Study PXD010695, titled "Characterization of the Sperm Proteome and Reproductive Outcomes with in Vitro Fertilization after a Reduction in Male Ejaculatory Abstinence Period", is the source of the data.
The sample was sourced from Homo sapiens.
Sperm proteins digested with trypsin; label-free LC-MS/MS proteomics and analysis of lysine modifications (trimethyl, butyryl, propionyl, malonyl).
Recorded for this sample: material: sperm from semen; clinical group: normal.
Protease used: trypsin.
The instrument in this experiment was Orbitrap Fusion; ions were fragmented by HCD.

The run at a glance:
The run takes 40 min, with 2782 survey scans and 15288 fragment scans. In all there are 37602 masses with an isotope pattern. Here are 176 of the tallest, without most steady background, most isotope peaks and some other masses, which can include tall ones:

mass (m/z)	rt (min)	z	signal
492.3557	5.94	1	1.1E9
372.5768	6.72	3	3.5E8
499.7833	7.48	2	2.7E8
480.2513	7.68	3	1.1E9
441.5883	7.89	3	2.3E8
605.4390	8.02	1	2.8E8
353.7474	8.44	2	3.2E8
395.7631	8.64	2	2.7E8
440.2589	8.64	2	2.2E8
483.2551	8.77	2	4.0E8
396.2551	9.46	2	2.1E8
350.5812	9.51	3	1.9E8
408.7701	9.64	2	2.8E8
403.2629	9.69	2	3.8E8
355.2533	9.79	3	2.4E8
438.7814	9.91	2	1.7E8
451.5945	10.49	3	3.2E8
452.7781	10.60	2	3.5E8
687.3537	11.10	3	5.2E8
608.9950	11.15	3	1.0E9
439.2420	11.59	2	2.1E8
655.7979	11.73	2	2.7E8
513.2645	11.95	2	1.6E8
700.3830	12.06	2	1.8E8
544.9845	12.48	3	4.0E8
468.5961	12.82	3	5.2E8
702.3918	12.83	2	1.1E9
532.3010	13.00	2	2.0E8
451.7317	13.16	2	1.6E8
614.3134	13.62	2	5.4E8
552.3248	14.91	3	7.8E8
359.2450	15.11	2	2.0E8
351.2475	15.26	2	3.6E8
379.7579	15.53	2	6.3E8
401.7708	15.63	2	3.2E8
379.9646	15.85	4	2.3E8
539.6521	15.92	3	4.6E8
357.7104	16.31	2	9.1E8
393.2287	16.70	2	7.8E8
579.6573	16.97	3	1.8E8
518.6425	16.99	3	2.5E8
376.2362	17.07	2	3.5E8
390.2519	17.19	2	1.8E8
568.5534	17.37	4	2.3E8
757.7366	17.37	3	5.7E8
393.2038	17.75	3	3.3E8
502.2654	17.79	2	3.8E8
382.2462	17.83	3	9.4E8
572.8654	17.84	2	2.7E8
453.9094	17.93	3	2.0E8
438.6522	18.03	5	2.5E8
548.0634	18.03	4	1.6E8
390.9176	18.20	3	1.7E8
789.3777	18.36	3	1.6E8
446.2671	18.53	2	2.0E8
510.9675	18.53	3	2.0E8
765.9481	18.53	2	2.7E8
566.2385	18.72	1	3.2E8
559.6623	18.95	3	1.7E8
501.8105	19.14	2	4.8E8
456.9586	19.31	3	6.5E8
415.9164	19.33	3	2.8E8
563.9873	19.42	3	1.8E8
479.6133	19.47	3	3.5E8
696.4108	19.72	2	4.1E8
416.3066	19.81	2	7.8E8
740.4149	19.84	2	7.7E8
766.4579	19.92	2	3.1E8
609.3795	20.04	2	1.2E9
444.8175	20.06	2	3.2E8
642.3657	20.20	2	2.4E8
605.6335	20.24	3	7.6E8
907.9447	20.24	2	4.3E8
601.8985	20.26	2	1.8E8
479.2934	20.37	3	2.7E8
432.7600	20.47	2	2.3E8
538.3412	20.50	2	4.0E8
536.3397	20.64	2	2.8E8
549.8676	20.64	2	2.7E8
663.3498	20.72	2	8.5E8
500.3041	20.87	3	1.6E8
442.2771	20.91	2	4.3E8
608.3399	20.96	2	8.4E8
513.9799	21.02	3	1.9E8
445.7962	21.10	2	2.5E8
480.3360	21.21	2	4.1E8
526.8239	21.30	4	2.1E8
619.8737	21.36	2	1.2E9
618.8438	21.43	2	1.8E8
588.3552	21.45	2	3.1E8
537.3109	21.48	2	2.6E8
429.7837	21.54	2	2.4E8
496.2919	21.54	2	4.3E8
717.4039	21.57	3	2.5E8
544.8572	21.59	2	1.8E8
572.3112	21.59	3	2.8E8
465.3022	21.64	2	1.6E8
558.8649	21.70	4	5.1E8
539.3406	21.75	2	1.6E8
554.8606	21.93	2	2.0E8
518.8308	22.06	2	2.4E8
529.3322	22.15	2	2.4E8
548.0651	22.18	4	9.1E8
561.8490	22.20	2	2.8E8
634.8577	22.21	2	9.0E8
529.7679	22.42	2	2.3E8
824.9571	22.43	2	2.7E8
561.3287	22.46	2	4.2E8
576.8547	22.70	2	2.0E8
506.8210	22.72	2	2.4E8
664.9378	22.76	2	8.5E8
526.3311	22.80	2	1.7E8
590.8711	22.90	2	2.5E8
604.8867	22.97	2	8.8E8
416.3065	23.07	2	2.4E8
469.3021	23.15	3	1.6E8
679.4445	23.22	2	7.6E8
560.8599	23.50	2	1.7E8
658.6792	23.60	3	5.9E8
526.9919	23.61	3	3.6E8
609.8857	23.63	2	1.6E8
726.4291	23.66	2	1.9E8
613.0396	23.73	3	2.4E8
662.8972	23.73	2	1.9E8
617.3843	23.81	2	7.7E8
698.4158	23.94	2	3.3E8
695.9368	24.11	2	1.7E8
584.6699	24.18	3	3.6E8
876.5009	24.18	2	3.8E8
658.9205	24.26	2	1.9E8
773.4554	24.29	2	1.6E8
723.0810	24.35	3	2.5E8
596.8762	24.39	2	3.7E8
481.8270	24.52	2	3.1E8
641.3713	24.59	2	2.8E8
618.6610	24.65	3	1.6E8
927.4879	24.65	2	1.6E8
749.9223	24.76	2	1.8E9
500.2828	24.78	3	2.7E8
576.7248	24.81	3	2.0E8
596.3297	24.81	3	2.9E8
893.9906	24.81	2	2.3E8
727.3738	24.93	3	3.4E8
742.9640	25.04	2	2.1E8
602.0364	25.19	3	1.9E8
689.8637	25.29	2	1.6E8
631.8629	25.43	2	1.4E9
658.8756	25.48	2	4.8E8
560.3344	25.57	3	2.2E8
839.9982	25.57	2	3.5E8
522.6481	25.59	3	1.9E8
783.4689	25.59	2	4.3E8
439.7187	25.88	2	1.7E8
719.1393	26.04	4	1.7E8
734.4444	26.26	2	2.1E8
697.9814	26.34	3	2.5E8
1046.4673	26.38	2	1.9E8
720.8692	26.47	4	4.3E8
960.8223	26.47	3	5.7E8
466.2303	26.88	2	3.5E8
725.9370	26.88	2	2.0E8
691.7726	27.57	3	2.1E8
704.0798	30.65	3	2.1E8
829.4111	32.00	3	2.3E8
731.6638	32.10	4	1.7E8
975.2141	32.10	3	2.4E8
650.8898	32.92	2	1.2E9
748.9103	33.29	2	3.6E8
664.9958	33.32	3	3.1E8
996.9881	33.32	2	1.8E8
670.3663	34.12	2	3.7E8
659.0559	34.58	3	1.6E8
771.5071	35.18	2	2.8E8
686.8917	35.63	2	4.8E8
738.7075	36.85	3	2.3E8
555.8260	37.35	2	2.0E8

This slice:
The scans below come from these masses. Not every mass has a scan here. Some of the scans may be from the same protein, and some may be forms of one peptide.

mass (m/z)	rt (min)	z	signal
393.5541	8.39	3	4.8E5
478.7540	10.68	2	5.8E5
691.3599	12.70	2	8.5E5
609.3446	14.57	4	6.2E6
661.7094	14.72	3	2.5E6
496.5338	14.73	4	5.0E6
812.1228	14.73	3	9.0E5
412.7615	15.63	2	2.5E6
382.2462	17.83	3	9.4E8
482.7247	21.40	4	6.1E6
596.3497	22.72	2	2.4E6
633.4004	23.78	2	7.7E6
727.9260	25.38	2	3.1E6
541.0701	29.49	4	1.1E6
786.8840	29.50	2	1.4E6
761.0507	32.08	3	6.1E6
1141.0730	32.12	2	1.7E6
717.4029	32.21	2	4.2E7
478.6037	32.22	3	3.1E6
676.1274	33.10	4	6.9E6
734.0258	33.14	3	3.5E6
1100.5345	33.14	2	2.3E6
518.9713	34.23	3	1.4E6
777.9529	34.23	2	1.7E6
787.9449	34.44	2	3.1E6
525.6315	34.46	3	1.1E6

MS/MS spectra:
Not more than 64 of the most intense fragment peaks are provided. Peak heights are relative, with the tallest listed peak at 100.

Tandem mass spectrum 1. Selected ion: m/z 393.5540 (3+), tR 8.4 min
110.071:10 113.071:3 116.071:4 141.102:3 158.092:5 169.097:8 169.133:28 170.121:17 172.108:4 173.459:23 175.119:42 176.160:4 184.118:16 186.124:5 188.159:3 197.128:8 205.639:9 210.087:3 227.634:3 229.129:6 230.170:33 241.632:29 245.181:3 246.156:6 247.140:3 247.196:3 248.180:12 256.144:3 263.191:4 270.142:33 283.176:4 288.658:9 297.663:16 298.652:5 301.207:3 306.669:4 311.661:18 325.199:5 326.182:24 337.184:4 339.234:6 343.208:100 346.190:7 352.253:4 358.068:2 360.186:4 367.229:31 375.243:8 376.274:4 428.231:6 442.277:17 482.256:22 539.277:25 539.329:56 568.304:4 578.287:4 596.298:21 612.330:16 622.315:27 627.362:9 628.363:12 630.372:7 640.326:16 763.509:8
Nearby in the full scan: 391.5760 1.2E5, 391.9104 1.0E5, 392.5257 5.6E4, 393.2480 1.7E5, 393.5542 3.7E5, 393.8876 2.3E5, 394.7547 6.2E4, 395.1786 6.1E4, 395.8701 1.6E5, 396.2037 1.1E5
Plausible peptides:
* [TMT6plex]-HDGTPVPAR (confidence 0.99)
Protein: Apolipoprotein B receptor (APOBR, Q0VD83)
Identified fragments:
* 110.071 = immonium H
* 141.102 = internal PA-28
* 158.092 = y1-17
* 169.097 = internal PA
* 169.133 = internal PV-28
* 172.108 = y3^2
* 175.119 = y1
* 184.118 = b1^2
* 197.128 = internal PV
* 229.129 = y2-17
* 230.170 = intact tag
* 241.632 = b2^2
* 246.156 = y2
* 270.142 = b3^2
* 311.661 = b4-18^2
* 325.199 = y3-18
* 326.182 = y3-17
* 339.234 = a1
* 343.208 = y3
* 360.186 = b5-18^2
* 367.229 = b1
* 442.277 = y4
* 482.256 = b2
* 539.277 = b3
* 539.329 = y5
* 612.330 = a4
* 622.315 = b4-18
* 640.326 = b4

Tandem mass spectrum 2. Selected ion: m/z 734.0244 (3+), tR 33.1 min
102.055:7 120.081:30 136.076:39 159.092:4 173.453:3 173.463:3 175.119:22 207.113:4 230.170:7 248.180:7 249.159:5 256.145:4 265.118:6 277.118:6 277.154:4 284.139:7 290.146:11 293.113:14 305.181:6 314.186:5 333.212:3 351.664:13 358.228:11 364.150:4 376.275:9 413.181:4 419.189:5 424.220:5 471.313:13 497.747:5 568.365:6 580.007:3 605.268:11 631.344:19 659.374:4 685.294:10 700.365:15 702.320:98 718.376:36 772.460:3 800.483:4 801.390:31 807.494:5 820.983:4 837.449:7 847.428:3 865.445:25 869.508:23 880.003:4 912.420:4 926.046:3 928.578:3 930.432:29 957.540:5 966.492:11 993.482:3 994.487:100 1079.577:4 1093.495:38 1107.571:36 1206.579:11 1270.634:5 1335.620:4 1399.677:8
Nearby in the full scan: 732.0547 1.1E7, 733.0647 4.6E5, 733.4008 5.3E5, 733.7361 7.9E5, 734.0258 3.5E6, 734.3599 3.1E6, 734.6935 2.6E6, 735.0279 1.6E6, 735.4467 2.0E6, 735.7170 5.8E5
Plausible peptides:
* [TMT6plex]-QLC[Carbamidomethyl]SFEIYEVPWEDR (confidence 0.99)
Protein: Cystatin-S (CST4, P01036)
Identified fragments:
* 102.055 = immonium E
* 120.081 = immonium F
* 136.076 = immonium Y
* 159.092 = immonium W
* 175.119 = y1
* 230.170 = intact tag
* 249.159 = internal IY-28
* 256.145 = internal PW-28
* 265.118 = internal YE-28
* 277.118 = internal FE
* 277.154 = internal IY
* 284.139 = internal PW
* 290.146 = y2
* 293.113 = internal YE
* 351.664 = y5^2
* 358.228 = b1
* 364.150 = internal SFE
* 413.181 = internal PWE
* 419.189 = y3
* 471.313 = b2
* 605.268 = y4
* 631.344 = b3
* 685.294 = y5-17
* 700.365 = b4-18
* 702.320 = y5
* 718.376 = b4
* 801.390 = y6
* 837.449 = a5
* 847.428 = b5-18
* 865.445 = b5
* 912.420 = y7-18
* 930.432 = y7
* 966.492 = a6
* 994.487 = b6
* 1079.577 = a7
* 1093.495 = y8
* 1107.571 = b7
* 1206.579 = y9
* 1270.634 = b8
* 1335.620 = y10
* 1399.677 = b9

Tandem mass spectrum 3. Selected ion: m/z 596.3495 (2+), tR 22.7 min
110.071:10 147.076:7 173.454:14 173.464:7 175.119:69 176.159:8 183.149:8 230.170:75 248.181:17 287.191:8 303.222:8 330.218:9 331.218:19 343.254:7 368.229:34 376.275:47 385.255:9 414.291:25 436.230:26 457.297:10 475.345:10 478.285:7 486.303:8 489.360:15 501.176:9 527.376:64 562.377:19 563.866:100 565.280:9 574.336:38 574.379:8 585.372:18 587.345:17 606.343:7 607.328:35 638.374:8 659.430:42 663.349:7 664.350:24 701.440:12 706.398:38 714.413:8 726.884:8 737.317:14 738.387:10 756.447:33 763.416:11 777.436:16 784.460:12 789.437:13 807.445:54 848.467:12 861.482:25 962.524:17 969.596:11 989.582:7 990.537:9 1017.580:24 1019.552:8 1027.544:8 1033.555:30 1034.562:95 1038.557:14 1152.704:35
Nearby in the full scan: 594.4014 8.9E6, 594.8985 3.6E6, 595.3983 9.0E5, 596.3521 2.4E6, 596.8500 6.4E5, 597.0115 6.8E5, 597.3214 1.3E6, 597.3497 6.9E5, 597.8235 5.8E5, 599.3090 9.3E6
Plausible peptides:
* [TMT6plex]-TFEVTPIR (confidence 0.99)
Protein: Delta(14)-sterol reductase LBR (LBR, Q14739)
Identified fragments:
* 175.119 = y1
* 230.170 = intact tag
* 303.222 = a1
* 331.218 = b1
* 368.229 = y3-17
* 385.255 = y3
* 478.285 = b2
* 486.303 = y4
* 585.372 = y5
* 587.345 = precursor-18^2
* 607.328 = b3
* 706.398 = b4
* 714.413 = y6
* 789.437 = b5-18
* 807.445 = b5
* 861.482 = y7
* 989.582 = a7
* 1017.580 = b7
Looks chimeric with: [TMT6plex]-AILPC[Carbamidomethyl]QDTPSVK[TMT6plex], 3+, precursor 596.34. Ions: y1 376.275, b2 414.291, y2 475.345, b3 527.376, y3 562.377, y4 659.430, b5 784.460, b7 1027.544

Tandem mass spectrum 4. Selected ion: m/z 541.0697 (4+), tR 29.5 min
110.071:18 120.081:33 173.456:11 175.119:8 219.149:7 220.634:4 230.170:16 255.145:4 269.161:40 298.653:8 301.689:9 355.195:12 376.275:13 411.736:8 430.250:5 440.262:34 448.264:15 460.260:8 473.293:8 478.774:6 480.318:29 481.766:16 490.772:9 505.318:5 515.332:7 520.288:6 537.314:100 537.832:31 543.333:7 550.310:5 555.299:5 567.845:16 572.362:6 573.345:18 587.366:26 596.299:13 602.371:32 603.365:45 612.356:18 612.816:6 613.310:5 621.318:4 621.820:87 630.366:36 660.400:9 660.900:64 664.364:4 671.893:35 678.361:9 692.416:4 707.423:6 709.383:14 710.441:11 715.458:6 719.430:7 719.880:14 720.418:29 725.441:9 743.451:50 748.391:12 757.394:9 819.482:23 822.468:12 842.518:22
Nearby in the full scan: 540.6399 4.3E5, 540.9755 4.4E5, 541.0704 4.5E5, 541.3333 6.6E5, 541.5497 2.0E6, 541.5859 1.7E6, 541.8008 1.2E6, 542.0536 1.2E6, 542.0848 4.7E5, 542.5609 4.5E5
Plausible peptides:
* [TMT6plex]-TELFVHAFK[TMT6plex]DQLVR (confidence 0.99)
Protein: Inositol polyphosphate 4-phosphatase type II (INPP4B, O15327)
Identified fragments:
* 110.071 = immonium H
* 120.081 = immonium F
* 175.119 = y1
* 230.170 = intact tag
* 448.264 = y9^3
* 460.260 = b2
* 478.774 = b6^2
* 515.332 = y4
* 567.845 = y7^2
* 573.345 = b3
* 603.365 = y8^2
* 671.893 = y9^2
* 692.416 = a4
* 720.418 = b4
* 819.482 = b5
Looks chimeric with: [TMT6plex]-DNHLLGTFDLTGIPPAPR, 4+, precursor 541.55. Ions: y4 440.262, y5 537.314, b3 596.299, y7 707.423, b4 709.383, b5 822.468

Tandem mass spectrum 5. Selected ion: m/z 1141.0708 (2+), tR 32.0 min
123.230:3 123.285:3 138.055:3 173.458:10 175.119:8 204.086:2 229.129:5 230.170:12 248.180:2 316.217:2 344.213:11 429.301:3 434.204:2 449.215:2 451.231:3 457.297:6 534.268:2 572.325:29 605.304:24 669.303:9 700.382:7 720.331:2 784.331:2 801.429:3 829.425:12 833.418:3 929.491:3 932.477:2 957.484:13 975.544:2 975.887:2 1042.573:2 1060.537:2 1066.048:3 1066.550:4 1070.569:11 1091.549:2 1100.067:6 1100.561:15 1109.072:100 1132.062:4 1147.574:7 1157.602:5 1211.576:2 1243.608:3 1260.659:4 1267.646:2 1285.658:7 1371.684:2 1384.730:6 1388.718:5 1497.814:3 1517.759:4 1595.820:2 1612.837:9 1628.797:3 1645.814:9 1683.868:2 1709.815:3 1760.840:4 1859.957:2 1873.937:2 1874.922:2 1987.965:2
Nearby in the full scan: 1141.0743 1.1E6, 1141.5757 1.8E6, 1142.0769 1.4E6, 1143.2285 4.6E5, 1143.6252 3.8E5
Plausible peptides:
* [TMT6plex]-NLDQEQLSQVLDAM[Oxidation]FER (confidence 0.99)
Protein: cAMP-dependent protein kinase type II-alpha regulatory subunit (PRKAR2A, P13861)
Identified fragments:
* 175.119 = y1
* 230.170 = intact tag
* 316.217 = a1
* 344.213 = b1
* 429.301 = a2
* 434.204 = y3-17
* 451.231 = y3
* 457.297 = b2
* 534.268 = y4-64
* 572.325 = b3
* 605.304 = y5-64
* 669.303 = y5
* 700.382 = b4
* 720.331 = y6-64
* 784.331 = y6
* 801.429 = a5
* 829.425 = b5
* 833.418 = y7-64
* 929.491 = a6
* 932.477 = y8-64
* 957.484 = b6
* 1042.573 = a7
* 1060.537 = y9-64
* 1070.569 = b7
* 1109.072 = precursor-64^2
* 1132.062 = precursor-18^2
* 1147.574 = y10-64
* 1157.602 = b8
* 1211.576 = y10
* 1260.659 = y11-64
* 1267.646 = b9-18
* 1285.658 = b9
* 1384.730 = b10
* 1388.718 = y12-64
* 1497.814 = b11
* 1517.759 = y13-64
* 1595.820 = b12-17
* 1612.837 = b12
* 1645.814 = y14-64
* 1683.868 = b13
* 1709.815 = y14
* 1760.840 = y15-64
* 1873.937 = y16-64

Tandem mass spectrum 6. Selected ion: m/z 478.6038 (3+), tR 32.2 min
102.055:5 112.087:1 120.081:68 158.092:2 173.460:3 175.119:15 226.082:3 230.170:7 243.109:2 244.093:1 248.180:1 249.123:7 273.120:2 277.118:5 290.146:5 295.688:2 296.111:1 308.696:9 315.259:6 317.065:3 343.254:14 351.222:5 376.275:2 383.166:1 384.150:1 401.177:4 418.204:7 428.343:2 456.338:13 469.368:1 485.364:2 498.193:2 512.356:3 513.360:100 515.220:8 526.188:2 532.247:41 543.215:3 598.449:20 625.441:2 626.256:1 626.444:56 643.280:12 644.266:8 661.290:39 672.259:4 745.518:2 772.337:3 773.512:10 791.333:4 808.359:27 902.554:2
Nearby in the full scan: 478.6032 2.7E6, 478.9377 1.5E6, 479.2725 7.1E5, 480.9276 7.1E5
Plausible peptides:
* [TMT6plex]-LLGIFENQDR (confidence 0.99)
Protein: Diphosphoinositol polyphosphate phosphohydrolase 2 (NUDT4, Q9NZJ9)
Identified fragments:
* 102.055 = immonium E
* 112.087 = immonium R-17
* 120.081 = immonium F
* 158.092 = y1-17
* 175.119 = y1
* 226.082 = internal EN-18
* 230.170 = intact tag
* 243.109 = internal NQ
* 244.093 = internal EN
* 249.123 = internal FE-28
* 273.120 = y2-17
* 277.118 = internal FE
* 290.146 = y2
* 315.259 = a1
* 343.254 = b1
* 401.177 = y3-17
* 418.204 = y3
* 428.343 = a2
* 456.338 = b2
* 485.364 = a3
* 513.360 = b3
* 515.220 = y4-17
* 532.247 = y4
* 598.449 = a4
* 626.444 = b4
* 643.280 = y5-18
* 644.266 = y5-17
* 661.290 = y5
* 745.518 = a5
* 773.512 = b5
* 791.333 = y6-17
* 808.359 = y6
* 902.554 = b6

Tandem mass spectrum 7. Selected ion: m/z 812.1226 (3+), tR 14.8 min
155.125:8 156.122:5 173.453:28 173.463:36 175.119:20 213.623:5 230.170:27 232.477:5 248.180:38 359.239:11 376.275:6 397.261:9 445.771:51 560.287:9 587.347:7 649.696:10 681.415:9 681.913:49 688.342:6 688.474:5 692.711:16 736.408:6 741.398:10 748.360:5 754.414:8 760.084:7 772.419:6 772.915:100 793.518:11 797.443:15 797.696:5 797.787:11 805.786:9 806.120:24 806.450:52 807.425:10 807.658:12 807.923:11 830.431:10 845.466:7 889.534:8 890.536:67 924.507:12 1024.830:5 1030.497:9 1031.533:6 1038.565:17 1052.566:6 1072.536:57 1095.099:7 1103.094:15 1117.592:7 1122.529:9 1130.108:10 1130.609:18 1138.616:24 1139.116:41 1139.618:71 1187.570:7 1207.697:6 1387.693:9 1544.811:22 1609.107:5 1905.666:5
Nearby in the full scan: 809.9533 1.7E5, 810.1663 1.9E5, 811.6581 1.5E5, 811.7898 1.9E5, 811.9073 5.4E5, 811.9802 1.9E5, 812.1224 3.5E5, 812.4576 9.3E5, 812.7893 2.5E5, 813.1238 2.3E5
Plausible peptides:
* [TMT6plex]-TK[TMT6plex]SN[Deamidated]K[TMT6plex]DGGNQEVEIAR (confidence 0.99)
Protein: cAMP-dependent protein kinase type II-alpha regulatory subunit (PRKAR2A, P13861)
Identified fragments:
* 175.119 = y1
* 230.170 = intact tag
* 359.239 = y3
* 445.771 = b4^2
* 587.347 = y5
* 681.913 = b6^2
* 688.474 = b2
* 772.915 = y12^2
* 806.120 = precursor-18^3
* 806.450 = precursor-17^3
* 830.431 = y13^2
* 890.536 = b4
* 924.507 = b11^2
* 1038.565 = b13^2
* 1052.566 = y15^2
* 1072.536 = y10
* 1095.099 = b14^2
* 1130.609 = b15^2
* 1187.570 = y11
* 1544.811 = y12

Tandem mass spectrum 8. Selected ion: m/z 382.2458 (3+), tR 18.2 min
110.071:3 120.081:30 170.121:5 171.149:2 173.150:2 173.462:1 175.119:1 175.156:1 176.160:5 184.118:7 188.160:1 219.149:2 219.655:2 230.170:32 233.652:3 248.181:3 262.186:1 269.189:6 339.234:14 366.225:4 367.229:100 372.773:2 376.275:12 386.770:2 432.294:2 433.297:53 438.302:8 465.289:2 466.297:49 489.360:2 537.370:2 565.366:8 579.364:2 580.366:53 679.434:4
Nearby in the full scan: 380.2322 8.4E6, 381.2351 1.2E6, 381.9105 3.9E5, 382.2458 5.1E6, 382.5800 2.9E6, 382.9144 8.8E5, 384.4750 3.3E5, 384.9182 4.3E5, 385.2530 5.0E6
Plausible peptides: no confident match

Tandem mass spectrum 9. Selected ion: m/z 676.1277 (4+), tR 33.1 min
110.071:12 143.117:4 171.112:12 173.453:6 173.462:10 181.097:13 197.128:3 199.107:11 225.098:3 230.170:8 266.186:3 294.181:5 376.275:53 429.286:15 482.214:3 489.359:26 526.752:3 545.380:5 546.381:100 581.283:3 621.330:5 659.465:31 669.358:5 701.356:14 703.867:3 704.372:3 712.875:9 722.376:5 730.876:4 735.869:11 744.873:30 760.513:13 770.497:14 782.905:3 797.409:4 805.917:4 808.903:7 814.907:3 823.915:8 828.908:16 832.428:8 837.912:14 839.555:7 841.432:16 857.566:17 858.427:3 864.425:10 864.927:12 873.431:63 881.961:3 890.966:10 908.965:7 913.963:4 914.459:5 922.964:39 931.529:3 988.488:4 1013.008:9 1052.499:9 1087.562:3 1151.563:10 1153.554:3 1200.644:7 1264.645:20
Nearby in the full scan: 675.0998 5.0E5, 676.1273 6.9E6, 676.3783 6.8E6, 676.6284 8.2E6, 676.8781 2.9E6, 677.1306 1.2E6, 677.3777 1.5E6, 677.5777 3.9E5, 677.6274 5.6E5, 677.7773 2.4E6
Plausible peptides:
* [TMT6plex]-M[Oxidation]MITSQDVLHSWAVPTLGLK[TMT6plex] (confidence 0.65)
* [TMT6plex]-MM[Oxidation]ITSQDVLHSWAVPTLGLK[TMT6plex] (confidence 0.30)
Too few site-determining ions to place the modification firmly.
Protein: Cytochrome c oxidase subunit 2 (MT-CO2, P00403)
Identified fragments, taking the likeliest candidate:
* 110.071 = immonium H
* 143.117 = internal AV-28
* 171.112 = internal AV
* 181.097 = internal PT-18
* 197.128 = internal VP
* 199.107 = internal PT
* 225.098 = internal HS
* 230.170 = intact tag
* 376.275 = y1
* 429.286 = y6^2
* 482.214 = internal HSWA
* 489.359 = y2
* 546.381 = y3
* 621.330 = b3
* 659.465 = y4
* 701.356 = b10^2
* 704.372 = b4-18
* 722.376 = b4
* 735.869 = b11-18^2
* 744.873 = b11^2
* 760.513 = y5
* 828.908 = b12-18^2
* 837.912 = b12^2
* 839.555 = y6-18
* 857.566 = y6
* 864.425 = b13-18^2
* 864.927 = b13-18^2 iso1
* 873.431 = b13^2
* 913.963 = b14-18^2
* 914.459 = b14-17^2
* 922.964 = b14^2
* 1013.008 = b16-18^2
* 1052.499 = b7
* 1087.562 = b8-64
* 1151.563 = b8
* 1200.644 = b9-64
* 1264.645 = b9

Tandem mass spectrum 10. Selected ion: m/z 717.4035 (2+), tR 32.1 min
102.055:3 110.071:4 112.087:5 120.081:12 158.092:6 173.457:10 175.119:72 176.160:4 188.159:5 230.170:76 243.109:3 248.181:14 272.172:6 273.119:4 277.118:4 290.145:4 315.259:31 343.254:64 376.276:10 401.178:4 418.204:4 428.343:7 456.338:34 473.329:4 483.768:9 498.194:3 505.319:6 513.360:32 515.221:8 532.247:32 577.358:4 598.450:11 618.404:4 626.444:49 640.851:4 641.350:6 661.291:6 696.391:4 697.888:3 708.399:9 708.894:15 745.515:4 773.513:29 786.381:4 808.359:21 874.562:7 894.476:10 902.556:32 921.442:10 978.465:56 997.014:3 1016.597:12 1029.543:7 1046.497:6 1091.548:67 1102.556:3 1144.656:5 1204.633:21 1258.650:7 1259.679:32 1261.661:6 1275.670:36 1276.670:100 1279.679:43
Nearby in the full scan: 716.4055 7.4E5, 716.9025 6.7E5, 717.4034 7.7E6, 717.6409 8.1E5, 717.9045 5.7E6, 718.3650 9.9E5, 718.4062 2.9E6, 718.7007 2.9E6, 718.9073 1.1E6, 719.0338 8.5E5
The same neutral mass as scan 6, in a different charge state and at about the same time. Shared peaks include scan 6's b5, b6, y1, y2, y3, y4, y5 and y6.
Plausible peptides:
* [TMT6plex]-LLGIFENQDR (confidence 0.99)
Protein: Diphosphoinositol polyphosphate phosphohydrolase 2 (NUDT4, Q9NZJ9)
Identified fragments:
* 102.055 = immonium E
* 112.087 = immonium R-17
* 120.081 = immonium F
* 158.092 = y1-17
* 175.119 = y1
* 230.170 = intact tag
* 243.109 = internal NQ
* 273.119 = y2-17
* 277.118 = internal FE
* 290.145 = y2
* 315.259 = a1
* 343.254 = b1
* 401.178 = y3-17
* 418.204 = y3
* 428.343 = a2
* 456.338 = b2
* 513.360 = b3
* 515.221 = y4-17
* 532.247 = y4
* 598.450 = a4
* 626.444 = b4
* 661.291 = y5
* 708.399 = precursor-18^2
* 708.894 = precursor-17^2
* 745.515 = a5
* 773.513 = b5
* 808.359 = y6
* 874.562 = a6
* 902.556 = b6
* 921.442 = y7
* 978.465 = y8
* 1016.597 = b7
* 1091.548 = y9
* 1144.656 = b8
* 1259.679 = b9

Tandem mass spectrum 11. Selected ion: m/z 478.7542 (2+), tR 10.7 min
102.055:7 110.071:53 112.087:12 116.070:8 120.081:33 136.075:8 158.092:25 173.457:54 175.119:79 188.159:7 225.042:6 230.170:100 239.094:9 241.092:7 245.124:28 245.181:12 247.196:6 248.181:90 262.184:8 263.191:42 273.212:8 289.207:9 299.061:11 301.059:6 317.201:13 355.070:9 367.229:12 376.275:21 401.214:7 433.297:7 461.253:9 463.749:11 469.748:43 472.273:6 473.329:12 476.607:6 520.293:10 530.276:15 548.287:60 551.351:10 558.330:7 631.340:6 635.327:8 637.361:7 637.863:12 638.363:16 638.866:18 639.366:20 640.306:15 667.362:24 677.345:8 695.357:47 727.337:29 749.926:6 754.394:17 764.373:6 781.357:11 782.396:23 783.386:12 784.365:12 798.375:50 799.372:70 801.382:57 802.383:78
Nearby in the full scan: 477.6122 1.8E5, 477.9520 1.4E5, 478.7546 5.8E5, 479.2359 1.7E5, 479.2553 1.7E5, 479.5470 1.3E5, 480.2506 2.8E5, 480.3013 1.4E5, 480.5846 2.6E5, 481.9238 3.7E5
Plausible peptides:
* [TMT6plex]-SGSSFSR (confidence 0.90)
Protein: Phosphatidylinositol 4-phosphate 5-kinase type-1 alpha (PIP5K1A, Q99755)
Identified fragments:
* 112.087 = immonium R-17
* 120.081 = immonium F
* 158.092 = y1-17
* 175.119 = y1
* 230.170 = intact tag
* 245.124 = y2-17
* 289.207 = a1
* 317.201 = b1
* 461.253 = b3
* 469.748 = precursor-18^2
* 520.293 = a4
* 530.276 = b4-18
* 548.287 = b4
* 640.306 = y6
* 667.362 = a5
* 677.345 = b5-18
* 695.357 = b5
* 754.394 = a6
* 764.373 = b6-18
* 782.396 = b6

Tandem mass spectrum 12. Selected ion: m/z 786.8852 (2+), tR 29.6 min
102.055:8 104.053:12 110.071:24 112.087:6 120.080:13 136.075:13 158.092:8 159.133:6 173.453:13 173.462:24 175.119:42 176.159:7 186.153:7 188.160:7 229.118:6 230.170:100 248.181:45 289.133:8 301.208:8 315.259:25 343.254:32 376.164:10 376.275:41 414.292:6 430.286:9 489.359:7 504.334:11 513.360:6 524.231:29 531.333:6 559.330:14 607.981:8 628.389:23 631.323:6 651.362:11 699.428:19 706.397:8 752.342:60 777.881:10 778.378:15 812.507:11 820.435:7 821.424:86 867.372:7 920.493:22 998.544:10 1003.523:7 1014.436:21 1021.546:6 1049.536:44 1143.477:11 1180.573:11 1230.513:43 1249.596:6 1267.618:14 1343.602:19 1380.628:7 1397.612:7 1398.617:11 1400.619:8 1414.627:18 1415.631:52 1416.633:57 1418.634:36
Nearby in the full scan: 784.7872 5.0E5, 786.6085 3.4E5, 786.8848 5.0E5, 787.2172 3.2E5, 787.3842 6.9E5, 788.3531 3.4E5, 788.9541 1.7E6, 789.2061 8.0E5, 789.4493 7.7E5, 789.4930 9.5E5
Plausible peptides:
* [TMT6plex]-LSEFDVEMSMR (confidence 0.99)
Protein: Thimet oligopeptidase (THOP1, P52888)
Identified fragments:
* 102.055 = immonium E
* 104.053 = immonium M
* 112.087 = immonium R-17
* 120.080 = immonium F
* 158.092 = y1-17
* 175.119 = y1
* 229.118 = internal VE
* 230.170 = intact tag
* 289.133 = y2-17
* 315.259 = a1
* 343.254 = b1
* 376.164 = y3-17
* 430.286 = b2
* 524.231 = y4
* 531.333 = a3
* 559.330 = b3
* 706.397 = b4
* 752.342 = y6
* 777.881 = precursor-18^2
* 778.378 = precursor-18^2 iso1
* 821.424 = b5
* 867.372 = y7
* 920.493 = b6
* 1014.436 = y8
* 1021.546 = a7
* 1049.536 = b7
* 1143.477 = y9
* 1180.573 = b8
* 1230.513 = y10
* 1249.596 = b9-18
* 1267.618 = b9
* 1380.628 = b10-18

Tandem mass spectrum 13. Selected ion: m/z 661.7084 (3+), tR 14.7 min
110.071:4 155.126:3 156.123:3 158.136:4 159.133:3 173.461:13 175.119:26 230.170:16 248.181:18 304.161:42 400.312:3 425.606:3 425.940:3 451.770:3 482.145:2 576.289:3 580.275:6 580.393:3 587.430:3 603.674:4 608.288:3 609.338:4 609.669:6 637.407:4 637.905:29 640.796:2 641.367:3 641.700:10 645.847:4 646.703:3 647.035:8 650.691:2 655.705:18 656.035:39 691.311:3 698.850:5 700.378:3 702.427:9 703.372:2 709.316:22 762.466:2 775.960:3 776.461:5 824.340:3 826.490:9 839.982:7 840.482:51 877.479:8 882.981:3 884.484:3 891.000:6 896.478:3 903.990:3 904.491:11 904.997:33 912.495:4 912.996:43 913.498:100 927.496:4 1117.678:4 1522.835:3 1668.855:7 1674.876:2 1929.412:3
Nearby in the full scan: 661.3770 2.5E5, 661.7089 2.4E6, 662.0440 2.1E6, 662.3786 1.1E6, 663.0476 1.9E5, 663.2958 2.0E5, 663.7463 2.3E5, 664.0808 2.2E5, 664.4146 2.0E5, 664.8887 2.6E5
Plausible peptides:
* [TMT6plex]-K[TMT6plex]NTK[TMT6plex]DEFEER (confidence 0.99)
Protein: Eukaryotic translation initiation factor 5B (EIF5B, O60841)
Identified fragments:
* 175.119 = y1
* 230.170 = intact tag
* 304.161 = y2
* 580.275 = y4
* 580.393 = b4^2
* 587.430 = b1
* 637.905 = b5^2
* 655.705 = precursor-18^3
* 656.035 = precursor-17^3
* 691.311 = y5-18
* 698.850 = y9^2
* 702.427 = b6^2
* 709.316 = y5
* 775.960 = b7^2
* 776.461 = b7^2 iso1
* 824.340 = y6
* 840.482 = b8^2
* 904.997 = b9^2

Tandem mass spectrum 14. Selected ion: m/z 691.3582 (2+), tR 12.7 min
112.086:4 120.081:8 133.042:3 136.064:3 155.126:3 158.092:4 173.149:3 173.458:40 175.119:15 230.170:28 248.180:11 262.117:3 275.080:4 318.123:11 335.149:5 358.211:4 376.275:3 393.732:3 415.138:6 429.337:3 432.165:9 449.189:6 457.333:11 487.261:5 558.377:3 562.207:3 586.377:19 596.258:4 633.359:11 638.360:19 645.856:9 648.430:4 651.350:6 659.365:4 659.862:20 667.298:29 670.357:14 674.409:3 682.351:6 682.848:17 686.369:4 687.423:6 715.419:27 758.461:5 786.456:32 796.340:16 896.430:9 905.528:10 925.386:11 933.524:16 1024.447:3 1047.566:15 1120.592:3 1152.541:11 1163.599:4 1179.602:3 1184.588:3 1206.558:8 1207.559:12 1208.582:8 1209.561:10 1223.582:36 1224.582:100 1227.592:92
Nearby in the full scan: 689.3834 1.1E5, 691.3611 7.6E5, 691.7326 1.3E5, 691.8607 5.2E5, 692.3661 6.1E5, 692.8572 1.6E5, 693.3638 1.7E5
Plausible peptides:
* K[TMT6plex]VEEAFNC[Carbamidomethyl]R (confidence 0.65)
* [TMT6plex]-KVEEAFNC[Carbamidomethyl]R (confidence 0.30)
Too few site-determining ions to place the modification firmly.
Protein: Thimet oligopeptidase (THOP1, P52888)
Identified fragments, taking the likeliest candidate:
* 112.086 = immonium R-17
* 120.081 = immonium F
* 133.042 = immonium C(cam)
* 158.092 = y1-17
* 175.119 = y1
* 230.170 = intact tag
* 318.123 = y2-17
* 335.149 = y2
* 358.211 = b4^2
* 393.732 = b5^2
* 429.337 = a2
* 432.165 = y3-17
* 449.189 = y3
* 457.333 = b2
* 558.377 = a3
* 586.377 = b3
* 596.258 = y4
* 667.298 = y5
* 682.351 = precursor-18^2
* 682.848 = precursor-17^2
* 687.423 = a4
* 715.419 = b4
* 758.461 = a5
* 786.456 = b5
* 796.340 = y6
* 905.528 = a6
* 925.386 = y7
* 933.524 = b6
* 1024.447 = y8
* 1047.566 = b7

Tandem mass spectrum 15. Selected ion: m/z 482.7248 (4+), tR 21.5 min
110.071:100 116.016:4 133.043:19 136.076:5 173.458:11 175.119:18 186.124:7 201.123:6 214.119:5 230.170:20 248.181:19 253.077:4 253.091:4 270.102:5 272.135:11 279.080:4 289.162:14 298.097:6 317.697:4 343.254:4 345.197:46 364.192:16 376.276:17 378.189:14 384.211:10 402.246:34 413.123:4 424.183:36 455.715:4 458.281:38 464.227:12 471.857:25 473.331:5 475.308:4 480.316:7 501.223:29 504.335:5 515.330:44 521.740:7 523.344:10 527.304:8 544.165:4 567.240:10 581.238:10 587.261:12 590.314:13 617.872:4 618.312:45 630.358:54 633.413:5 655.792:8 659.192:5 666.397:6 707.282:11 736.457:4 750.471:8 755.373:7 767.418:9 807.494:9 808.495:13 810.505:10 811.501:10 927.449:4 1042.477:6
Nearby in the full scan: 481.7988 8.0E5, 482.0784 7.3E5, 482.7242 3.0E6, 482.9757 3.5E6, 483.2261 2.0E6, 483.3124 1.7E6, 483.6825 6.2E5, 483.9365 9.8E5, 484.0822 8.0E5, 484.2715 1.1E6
Plausible peptides:
* [TMT6plex]-N[Deamidated]LC[Carbamidomethyl]HMDC[Carbamidomethyl]HDLLNR (confidence 0.99)
Protein: Sperm acrosome-associated protein 5 (SPACA5, Q96QH8)
Identified fragments:
* 110.071 = immonium H
* 133.043 = immonium C(cam)
* 175.119 = y1
* 230.170 = intact tag
* 253.091 = internal HD
* 270.102 = internal C[Carbamidomethyl]H-28
* 272.135 = y2-17
* 289.162 = y2
* 298.097 = internal C[Carbamidomethyl]H
* 345.197 = b1
* 378.189 = b4^2
* 384.211 = y6^2
* 402.246 = y3
* 413.123 = internal DC[Carbamidomethyl]H
* 455.715 = y7-17^2
* 458.281 = b2
* 464.227 = y7^2
* 471.857 = b9^3
* 501.223 = b6^2
* 515.330 = y4
* 521.740 = y8^2
* 544.165 = internal C[Carbamidomethyl]HMD
* 581.238 = b7^2
* 587.261 = y9^2
* 590.314 = a3
* 618.312 = b3
* 630.358 = y5
* 655.792 = y10^2
* 707.282 = b9^2
* 755.373 = b4
* 767.418 = y6
* 927.449 = y7
* 1042.477 = y8

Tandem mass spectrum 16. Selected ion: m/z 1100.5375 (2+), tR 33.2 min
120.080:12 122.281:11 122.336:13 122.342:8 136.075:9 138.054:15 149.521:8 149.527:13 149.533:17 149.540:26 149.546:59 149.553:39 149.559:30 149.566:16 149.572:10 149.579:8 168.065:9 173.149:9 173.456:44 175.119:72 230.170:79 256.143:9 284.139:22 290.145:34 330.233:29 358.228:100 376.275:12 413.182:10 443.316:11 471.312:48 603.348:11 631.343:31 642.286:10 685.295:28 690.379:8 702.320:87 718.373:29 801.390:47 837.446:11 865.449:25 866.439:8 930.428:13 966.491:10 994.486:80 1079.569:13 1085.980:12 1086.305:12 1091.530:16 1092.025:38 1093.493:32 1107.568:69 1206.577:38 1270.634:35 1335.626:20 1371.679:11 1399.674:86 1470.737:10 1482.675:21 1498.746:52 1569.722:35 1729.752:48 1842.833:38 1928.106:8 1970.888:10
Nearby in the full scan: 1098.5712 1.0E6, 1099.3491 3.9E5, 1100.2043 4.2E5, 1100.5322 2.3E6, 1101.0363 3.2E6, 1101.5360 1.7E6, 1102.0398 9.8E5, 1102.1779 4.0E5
Same neutral mass as scan 2, at another charge and at about the same time. Shared peaks include that scan's y1, y2, y5, y6, y7, y8, y9 and y10.
Plausible peptides:
* [TMT6plex]-QLC[Carbamidomethyl]SFEIYEVPWEDR (confidence 0.99)
Protein: Cystatin-S (CST4, P01036)
Identified fragments:
* 120.080 = immonium F
* 136.075 = immonium Y
* 175.119 = y1
* 230.170 = intact tag
* 256.143 = internal PW-28
* 284.139 = internal PW
* 290.145 = y2
* 330.233 = a1
* 358.228 = b1
* 413.182 = internal PWE
* 443.316 = a2
* 471.312 = b2
* 603.348 = a3
* 631.343 = b3
* 685.295 = y5-17
* 690.379 = a4
* 702.320 = y5
* 718.373 = b4
* 801.390 = y6
* 837.446 = a5
* 865.449 = b5
* 930.428 = y7
* 966.491 = a6
* 994.486 = b6
* 1079.569 = a7
* 1091.530 = precursor-18^2
* 1092.025 = precursor-17^2
* 1093.493 = y8
* 1107.568 = b7
* 1206.577 = y9
* 1270.634 = b8
* 1335.626 = y10
* 1371.679 = a9
* 1399.674 = b9
* 1482.675 = y11
* 1498.746 = b10
* 1569.722 = y12
* 1729.752 = y13
* 1842.833 = y14

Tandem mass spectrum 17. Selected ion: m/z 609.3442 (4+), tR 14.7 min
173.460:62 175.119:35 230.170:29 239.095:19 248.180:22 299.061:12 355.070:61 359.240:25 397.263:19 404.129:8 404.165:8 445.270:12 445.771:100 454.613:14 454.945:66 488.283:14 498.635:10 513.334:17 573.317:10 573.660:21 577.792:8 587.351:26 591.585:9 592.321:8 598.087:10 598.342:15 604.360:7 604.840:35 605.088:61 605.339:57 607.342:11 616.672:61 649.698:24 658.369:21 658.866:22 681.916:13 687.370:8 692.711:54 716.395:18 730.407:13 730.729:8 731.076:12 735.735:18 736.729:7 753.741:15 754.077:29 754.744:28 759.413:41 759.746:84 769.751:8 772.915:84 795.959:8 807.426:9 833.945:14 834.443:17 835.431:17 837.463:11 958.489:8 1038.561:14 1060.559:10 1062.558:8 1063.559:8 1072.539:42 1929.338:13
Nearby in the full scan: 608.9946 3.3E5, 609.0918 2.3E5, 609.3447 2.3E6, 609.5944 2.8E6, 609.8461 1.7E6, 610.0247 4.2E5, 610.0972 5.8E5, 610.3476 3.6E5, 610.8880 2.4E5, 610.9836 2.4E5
The same neutral mass as scan 7, in a different charge state and at about the same time. Shared peaks include scan 7's b4^2, b6^2, b13^2, y1, y3, y5, y10 and y12^2.
Plausible peptides:
* [TMT6plex]-TK[TMT6plex]SN[Deamidated]K[TMT6plex]DGGNQEVEIAR (confidence 0.98)
Protein: cAMP-dependent protein kinase type II-alpha regulatory subunit (PRKAR2A, P13861)
Identified fragments:
* 175.119 = y1
* 230.170 = intact tag
* 359.240 = y3
* 445.771 = b4^2
* 454.945 = b6^3
* 488.283 = y4
* 573.660 = b10^3
* 587.351 = y5
* 604.840 = precursor-18^4
* 605.088 = precursor-17^4
* 605.339 = precursor-17^4 iso1
* 616.672 = b11^3
* 649.698 = b12^3
* 681.916 = b6^2
* 692.711 = b13^3
* 716.395 = y6
* 730.407 = b14^3
* 754.077 = b15^3
* 772.915 = y12^2
* 795.959 = b9^2
* 958.489 = y8
* 1038.561 = b13^2
* 1072.539 = y10

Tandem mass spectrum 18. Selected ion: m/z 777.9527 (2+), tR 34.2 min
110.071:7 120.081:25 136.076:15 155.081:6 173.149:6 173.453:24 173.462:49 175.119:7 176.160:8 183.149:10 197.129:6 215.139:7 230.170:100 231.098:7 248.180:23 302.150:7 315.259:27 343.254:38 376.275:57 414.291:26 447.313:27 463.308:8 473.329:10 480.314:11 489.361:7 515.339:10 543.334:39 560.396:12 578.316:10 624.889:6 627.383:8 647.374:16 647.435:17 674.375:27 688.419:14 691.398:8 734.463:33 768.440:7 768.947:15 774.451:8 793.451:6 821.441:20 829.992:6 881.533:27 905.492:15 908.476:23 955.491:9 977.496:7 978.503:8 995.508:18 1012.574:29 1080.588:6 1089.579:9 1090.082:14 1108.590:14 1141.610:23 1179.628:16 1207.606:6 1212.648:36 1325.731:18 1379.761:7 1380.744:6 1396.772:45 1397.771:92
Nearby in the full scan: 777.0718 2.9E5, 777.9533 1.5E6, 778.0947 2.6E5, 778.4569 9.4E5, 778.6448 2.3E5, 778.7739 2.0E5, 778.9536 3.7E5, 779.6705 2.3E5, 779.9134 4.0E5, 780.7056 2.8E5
Plausible peptides:
* [TMT6plex]-LAEMFSSLAK[TMT6plex] (confidence 0.99)
Protein: BTB/POZ domain-containing protein KCTD14 (KCTD14, Q9BQ13)
Identified fragments:
* 120.081 = immonium F
* 230.170 = intact tag
* 315.259 = a1
* 343.254 = b1
* 376.275 = y1
* 414.291 = b2
* 447.313 = y2
* 515.339 = a3
* 543.334 = b3
* 560.396 = y3
* 647.435 = y4
* 674.375 = b4
* 734.463 = y5
* 768.947 = precursor-18^2
* 793.451 = a5
* 821.441 = b5
* 881.533 = y6
* 908.476 = b6
* 977.496 = b7-18
* 978.503 = b7-18 iso1
* 995.508 = b7
* 1012.574 = y7
* 1080.588 = a8
* 1108.590 = b8
* 1141.610 = y8
* 1179.628 = b9
* 1212.648 = y9

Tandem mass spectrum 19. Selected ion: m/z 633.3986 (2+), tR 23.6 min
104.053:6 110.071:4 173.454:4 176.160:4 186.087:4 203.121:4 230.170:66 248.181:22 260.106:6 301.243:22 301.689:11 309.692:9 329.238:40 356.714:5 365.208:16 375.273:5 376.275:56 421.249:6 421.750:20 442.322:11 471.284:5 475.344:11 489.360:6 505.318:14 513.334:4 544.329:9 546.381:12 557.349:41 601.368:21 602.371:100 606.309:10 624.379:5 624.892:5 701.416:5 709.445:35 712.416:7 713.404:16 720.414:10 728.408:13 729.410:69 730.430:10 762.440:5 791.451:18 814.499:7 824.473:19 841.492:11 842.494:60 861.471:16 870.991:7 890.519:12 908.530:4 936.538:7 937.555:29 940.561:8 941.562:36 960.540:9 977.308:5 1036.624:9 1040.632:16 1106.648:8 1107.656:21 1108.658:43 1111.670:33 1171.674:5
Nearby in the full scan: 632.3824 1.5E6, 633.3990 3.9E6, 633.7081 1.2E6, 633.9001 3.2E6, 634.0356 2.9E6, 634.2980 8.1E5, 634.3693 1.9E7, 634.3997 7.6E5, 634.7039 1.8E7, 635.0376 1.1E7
Plausible peptides:
* [TMT6plex]-VIDYAVK[TMT6plex] (confidence 0.99)
Protein: Electron transfer flavoprotein subunit beta (ETFB, P38117)
Identified fragments:
* 230.170 = intact tag
* 301.243 = a1
* 329.238 = b1
* 376.275 = y1
* 442.322 = b2
* 475.344 = y2
* 546.381 = y3
* 557.349 = b3
* 709.445 = y4
* 720.414 = b4
* 791.451 = b5
* 824.473 = y5
* 890.519 = b6
* 937.555 = y6
Looks chimeric with: [TMT6plex]-VSQGQLVVMQPEK[TMT6plex], 3+, precursor 634.37. Ions: y2 505.318, b3 544.329, y3 602.371, b5 729.410, y4 730.430, b6 842.494, y5 861.471, b7 941.562, y6 960.540, b8 1040.632, b9 1171.674

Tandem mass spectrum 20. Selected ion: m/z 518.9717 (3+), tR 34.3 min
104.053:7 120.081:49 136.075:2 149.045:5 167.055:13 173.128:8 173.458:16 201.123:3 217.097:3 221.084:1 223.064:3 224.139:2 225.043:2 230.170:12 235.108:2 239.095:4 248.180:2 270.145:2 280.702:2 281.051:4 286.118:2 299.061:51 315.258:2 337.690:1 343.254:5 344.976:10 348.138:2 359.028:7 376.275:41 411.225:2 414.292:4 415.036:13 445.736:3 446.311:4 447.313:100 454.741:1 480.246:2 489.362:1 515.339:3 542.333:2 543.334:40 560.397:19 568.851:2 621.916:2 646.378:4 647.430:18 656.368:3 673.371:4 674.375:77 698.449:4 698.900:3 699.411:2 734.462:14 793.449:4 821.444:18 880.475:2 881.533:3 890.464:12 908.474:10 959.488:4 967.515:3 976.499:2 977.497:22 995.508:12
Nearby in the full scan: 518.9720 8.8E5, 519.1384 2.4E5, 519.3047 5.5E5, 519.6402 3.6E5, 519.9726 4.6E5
The same neutral mass as scan 18, in a different charge state and at about the same time. Shared peaks include scan 18's b6, b7, y1, y2, y3, y4, y5 and y6.
Plausible peptides:
* [TMT6plex]-LAEMFSSLAK[TMT6plex] (confidence 0.99)
Protein: BTB/POZ domain-containing protein KCTD14 (KCTD14, Q9BQ13)
Identified fragments:
* 104.053 = immonium M
* 120.081 = immonium F
* 173.128 = internal SL-28
* 201.123 = internal SL
* 217.097 = internal FS-18
* 230.170 = intact tag
* 235.108 = internal FS
* 280.702 = y3^2
* 315.258 = a1
* 343.254 = b1
* 376.275 = y1
* 414.292 = b2
* 447.313 = y2
* 515.339 = a3
* 543.334 = b3
* 560.397 = y3
* 646.378 = a4
* 647.430 = y4
* 656.368 = b4-18
* 674.375 = b4
* 734.462 = y5
* 793.449 = a5
* 821.444 = b5
* 880.475 = a6
* 881.533 = y6
* 890.464 = b6-18
* 908.474 = b6
* 967.515 = a7
* 977.497 = b7-18
* 995.508 = b7

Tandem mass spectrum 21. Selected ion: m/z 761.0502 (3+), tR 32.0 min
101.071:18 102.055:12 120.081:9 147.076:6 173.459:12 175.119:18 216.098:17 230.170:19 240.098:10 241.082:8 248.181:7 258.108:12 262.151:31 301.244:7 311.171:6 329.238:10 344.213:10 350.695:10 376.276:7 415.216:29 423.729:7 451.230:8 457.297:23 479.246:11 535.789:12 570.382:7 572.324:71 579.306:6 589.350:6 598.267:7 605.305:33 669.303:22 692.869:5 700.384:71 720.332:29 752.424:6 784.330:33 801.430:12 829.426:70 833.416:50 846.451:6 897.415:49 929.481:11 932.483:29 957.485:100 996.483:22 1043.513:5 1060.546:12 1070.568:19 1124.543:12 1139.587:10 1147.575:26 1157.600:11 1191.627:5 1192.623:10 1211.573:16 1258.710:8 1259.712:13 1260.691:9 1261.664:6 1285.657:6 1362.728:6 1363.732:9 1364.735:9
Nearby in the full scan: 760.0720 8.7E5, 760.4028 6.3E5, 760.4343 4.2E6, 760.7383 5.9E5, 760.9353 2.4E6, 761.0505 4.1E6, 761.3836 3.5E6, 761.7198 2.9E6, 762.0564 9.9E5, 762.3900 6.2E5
The same neutral mass as scan 5, at another charge and at about the same time. Recurring here: scan 5's b7, b8, b9, y1, y3, y5, y6 and y10.
Plausible peptides:
* [TMT6plex]-NLDQEQLSQVLDAM[Oxidation]FER (confidence 0.99)
Protein: cAMP-dependent protein kinase type II-alpha regulatory subunit (PRKAR2A, P13861)
Identified fragments:
* 101.071 = immonium Q
* 102.055 = immonium E
* 120.081 = immonium F
* 175.119 = y1
* 216.098 = internal SQ
* 230.170 = intact tag
* 240.098 = internal QE-18
* 258.108 = internal QE
* 344.213 = b1
* 451.230 = y3
* 457.297 = b2
* 572.324 = b3
* 598.267 = y4
* 605.305 = y5-64
* 669.303 = y5
* 700.384 = b4
* 720.332 = y6-64
* 784.330 = y6
* 801.430 = a5
* 829.426 = b5
* 833.416 = y7-64
* 897.415 = y7
* 932.483 = y8-64
* 957.485 = b6
* 996.483 = y8
* 1060.546 = y9-64
* 1070.568 = b7
* 1124.543 = y9
* 1139.587 = b8-18
* 1147.575 = y10-64
* 1157.600 = b8
* 1211.573 = y10
* 1285.657 = b9

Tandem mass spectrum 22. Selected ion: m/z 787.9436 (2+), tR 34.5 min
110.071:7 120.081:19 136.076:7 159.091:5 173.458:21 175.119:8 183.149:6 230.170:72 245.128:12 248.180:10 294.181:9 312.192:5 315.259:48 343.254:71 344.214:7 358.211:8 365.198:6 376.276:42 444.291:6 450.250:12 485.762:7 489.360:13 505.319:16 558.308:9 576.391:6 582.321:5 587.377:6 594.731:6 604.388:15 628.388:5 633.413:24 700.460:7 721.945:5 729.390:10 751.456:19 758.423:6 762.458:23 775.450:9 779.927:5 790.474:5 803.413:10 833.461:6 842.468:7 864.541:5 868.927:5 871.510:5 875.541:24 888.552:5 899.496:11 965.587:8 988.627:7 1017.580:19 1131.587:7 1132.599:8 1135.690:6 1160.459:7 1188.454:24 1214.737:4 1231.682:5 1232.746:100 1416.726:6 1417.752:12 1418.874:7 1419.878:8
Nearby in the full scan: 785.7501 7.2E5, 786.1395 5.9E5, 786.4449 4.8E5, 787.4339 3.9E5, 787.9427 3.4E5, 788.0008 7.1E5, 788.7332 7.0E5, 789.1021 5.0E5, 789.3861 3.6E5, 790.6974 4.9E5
Plausible peptides:
* [TMT6plex]-NVDTVLMELGVR (confidence 0.90)
Protein: Exocyst complex component 5 (EXOC5, O00471)
Identified fragments:
* 175.119 = y1
* 230.170 = intact tag
* 344.214 = b1
* 444.291 = y4
* 450.250 = y8-17^2
* 558.308 = b3
* 758.423 = b5
* 871.510 = b6
* 899.496 = y8-17
* 1017.580 = y9
* 1131.587 = b8
* 1132.599 = y10
* 1231.682 = y11
Looks chimeric with: [TMT6plex]-IPFILEGSLK[TMT6plex], 2+, precursor 788.00. Ions: y1 376.276, y2 489.360, y3 576.391, b3 587.377, y4 633.413, b4 700.460, y5 762.458, y6 875.541, y7 988.627, y8 1135.690, y9 1232.746

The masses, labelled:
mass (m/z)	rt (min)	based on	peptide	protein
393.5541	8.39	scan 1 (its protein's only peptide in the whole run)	[TMT6plex]-HDGTPVPAR	APOBR (rests on one peptide)
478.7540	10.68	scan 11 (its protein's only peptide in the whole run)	[TMT6plex]-SGSSFSR	PIP5K1A (rests on one peptide)
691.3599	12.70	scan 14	K[TMT6plex]VEEAFNC[Carbamidomethyl]R (site uncertain)	THOP1
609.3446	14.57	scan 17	[TMT6plex]-TK[TMT6plex]SN[Deamidated]K[TMT6plex]DGGNQEVEIAR	PRKAR2A
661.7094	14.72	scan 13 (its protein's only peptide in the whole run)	[TMT6plex]-K[TMT6plex]NTK[TMT6plex]DEFEER	EIF5B (rests on one peptide)
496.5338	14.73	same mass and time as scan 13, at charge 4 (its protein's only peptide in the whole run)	[TMT6plex]-K[TMT6plex]NTK[TMT6plex]DEFEER	EIF5B (rests on one peptide)
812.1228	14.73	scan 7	[TMT6plex]-TK[TMT6plex]SN[Deamidated]K[TMT6plex]DGGNQEVEIAR	PRKAR2A
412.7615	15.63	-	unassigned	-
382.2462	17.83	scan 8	unassigned	-
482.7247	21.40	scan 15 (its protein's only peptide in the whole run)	[TMT6plex]-N[Deamidated]LC[Carbamidomethyl]HMDC[Carbamidomethyl]HDLLNR	SPACA5 (rests on one peptide)
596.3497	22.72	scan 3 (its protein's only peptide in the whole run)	[TMT6plex]-TFEVTPIR	LBR (rests on one peptide)
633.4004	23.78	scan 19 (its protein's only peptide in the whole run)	[TMT6plex]-VIDYAVK[TMT6plex]	ETFB (rests on one peptide)
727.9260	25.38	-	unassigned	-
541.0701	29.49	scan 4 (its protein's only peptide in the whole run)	[TMT6plex]-TELFVHAFK[TMT6plex]DQLVR	INPP4B (rests on one peptide)
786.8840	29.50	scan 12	[TMT6plex]-LSEFDVEMSMR	THOP1
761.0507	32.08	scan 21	[TMT6plex]-NLDQEQLSQVLDAM[Oxidation]FER	PRKAR2A
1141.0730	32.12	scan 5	[TMT6plex]-NLDQEQLSQVLDAM[Oxidation]FER	PRKAR2A
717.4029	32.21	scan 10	[TMT6plex]-LLGIFENQDR	NUDT4
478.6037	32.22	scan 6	[TMT6plex]-LLGIFENQDR	NUDT4
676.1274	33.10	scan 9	[TMT6plex]-M[Oxidation]MITSQDVLHSWAVPTLGLK[TMT6plex] (site uncertain)	MT-CO2
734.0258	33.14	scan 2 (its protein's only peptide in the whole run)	[TMT6plex]-QLC[Carbamidomethyl]SFEIYEVPWEDR	CST4 (rests on one peptide)
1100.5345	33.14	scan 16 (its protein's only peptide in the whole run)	[TMT6plex]-QLC[Carbamidomethyl]SFEIYEVPWEDR	CST4 (rests on one peptide)
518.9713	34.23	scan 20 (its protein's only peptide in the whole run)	[TMT6plex]-LAEMFSSLAK[TMT6plex]	KCTD14 (rests on one peptide)
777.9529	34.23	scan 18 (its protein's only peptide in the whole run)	[TMT6plex]-LAEMFSSLAK[TMT6plex]	KCTD14 (rests on one peptide)
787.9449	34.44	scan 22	[TMT6plex]-NVDTVLMELGVR	EXOC5
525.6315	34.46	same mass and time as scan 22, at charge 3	[TMT6plex]-NVDTVLMELGVR	EXOC5

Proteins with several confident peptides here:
- Scans 5, 7, 17 and 21: 2 peptides of cAMP-dependent protein kinase type II-alpha regulatory subunit (PRKAR2A, P13861). These scans cover residues 142-158 and 314-329 of its 404 residues.
- Scans 12 and 14: 2 peptides of Thimet oligopeptidase (THOP1, P52888). These scans cover residues 105-115 and 239-247 of its 689 residues.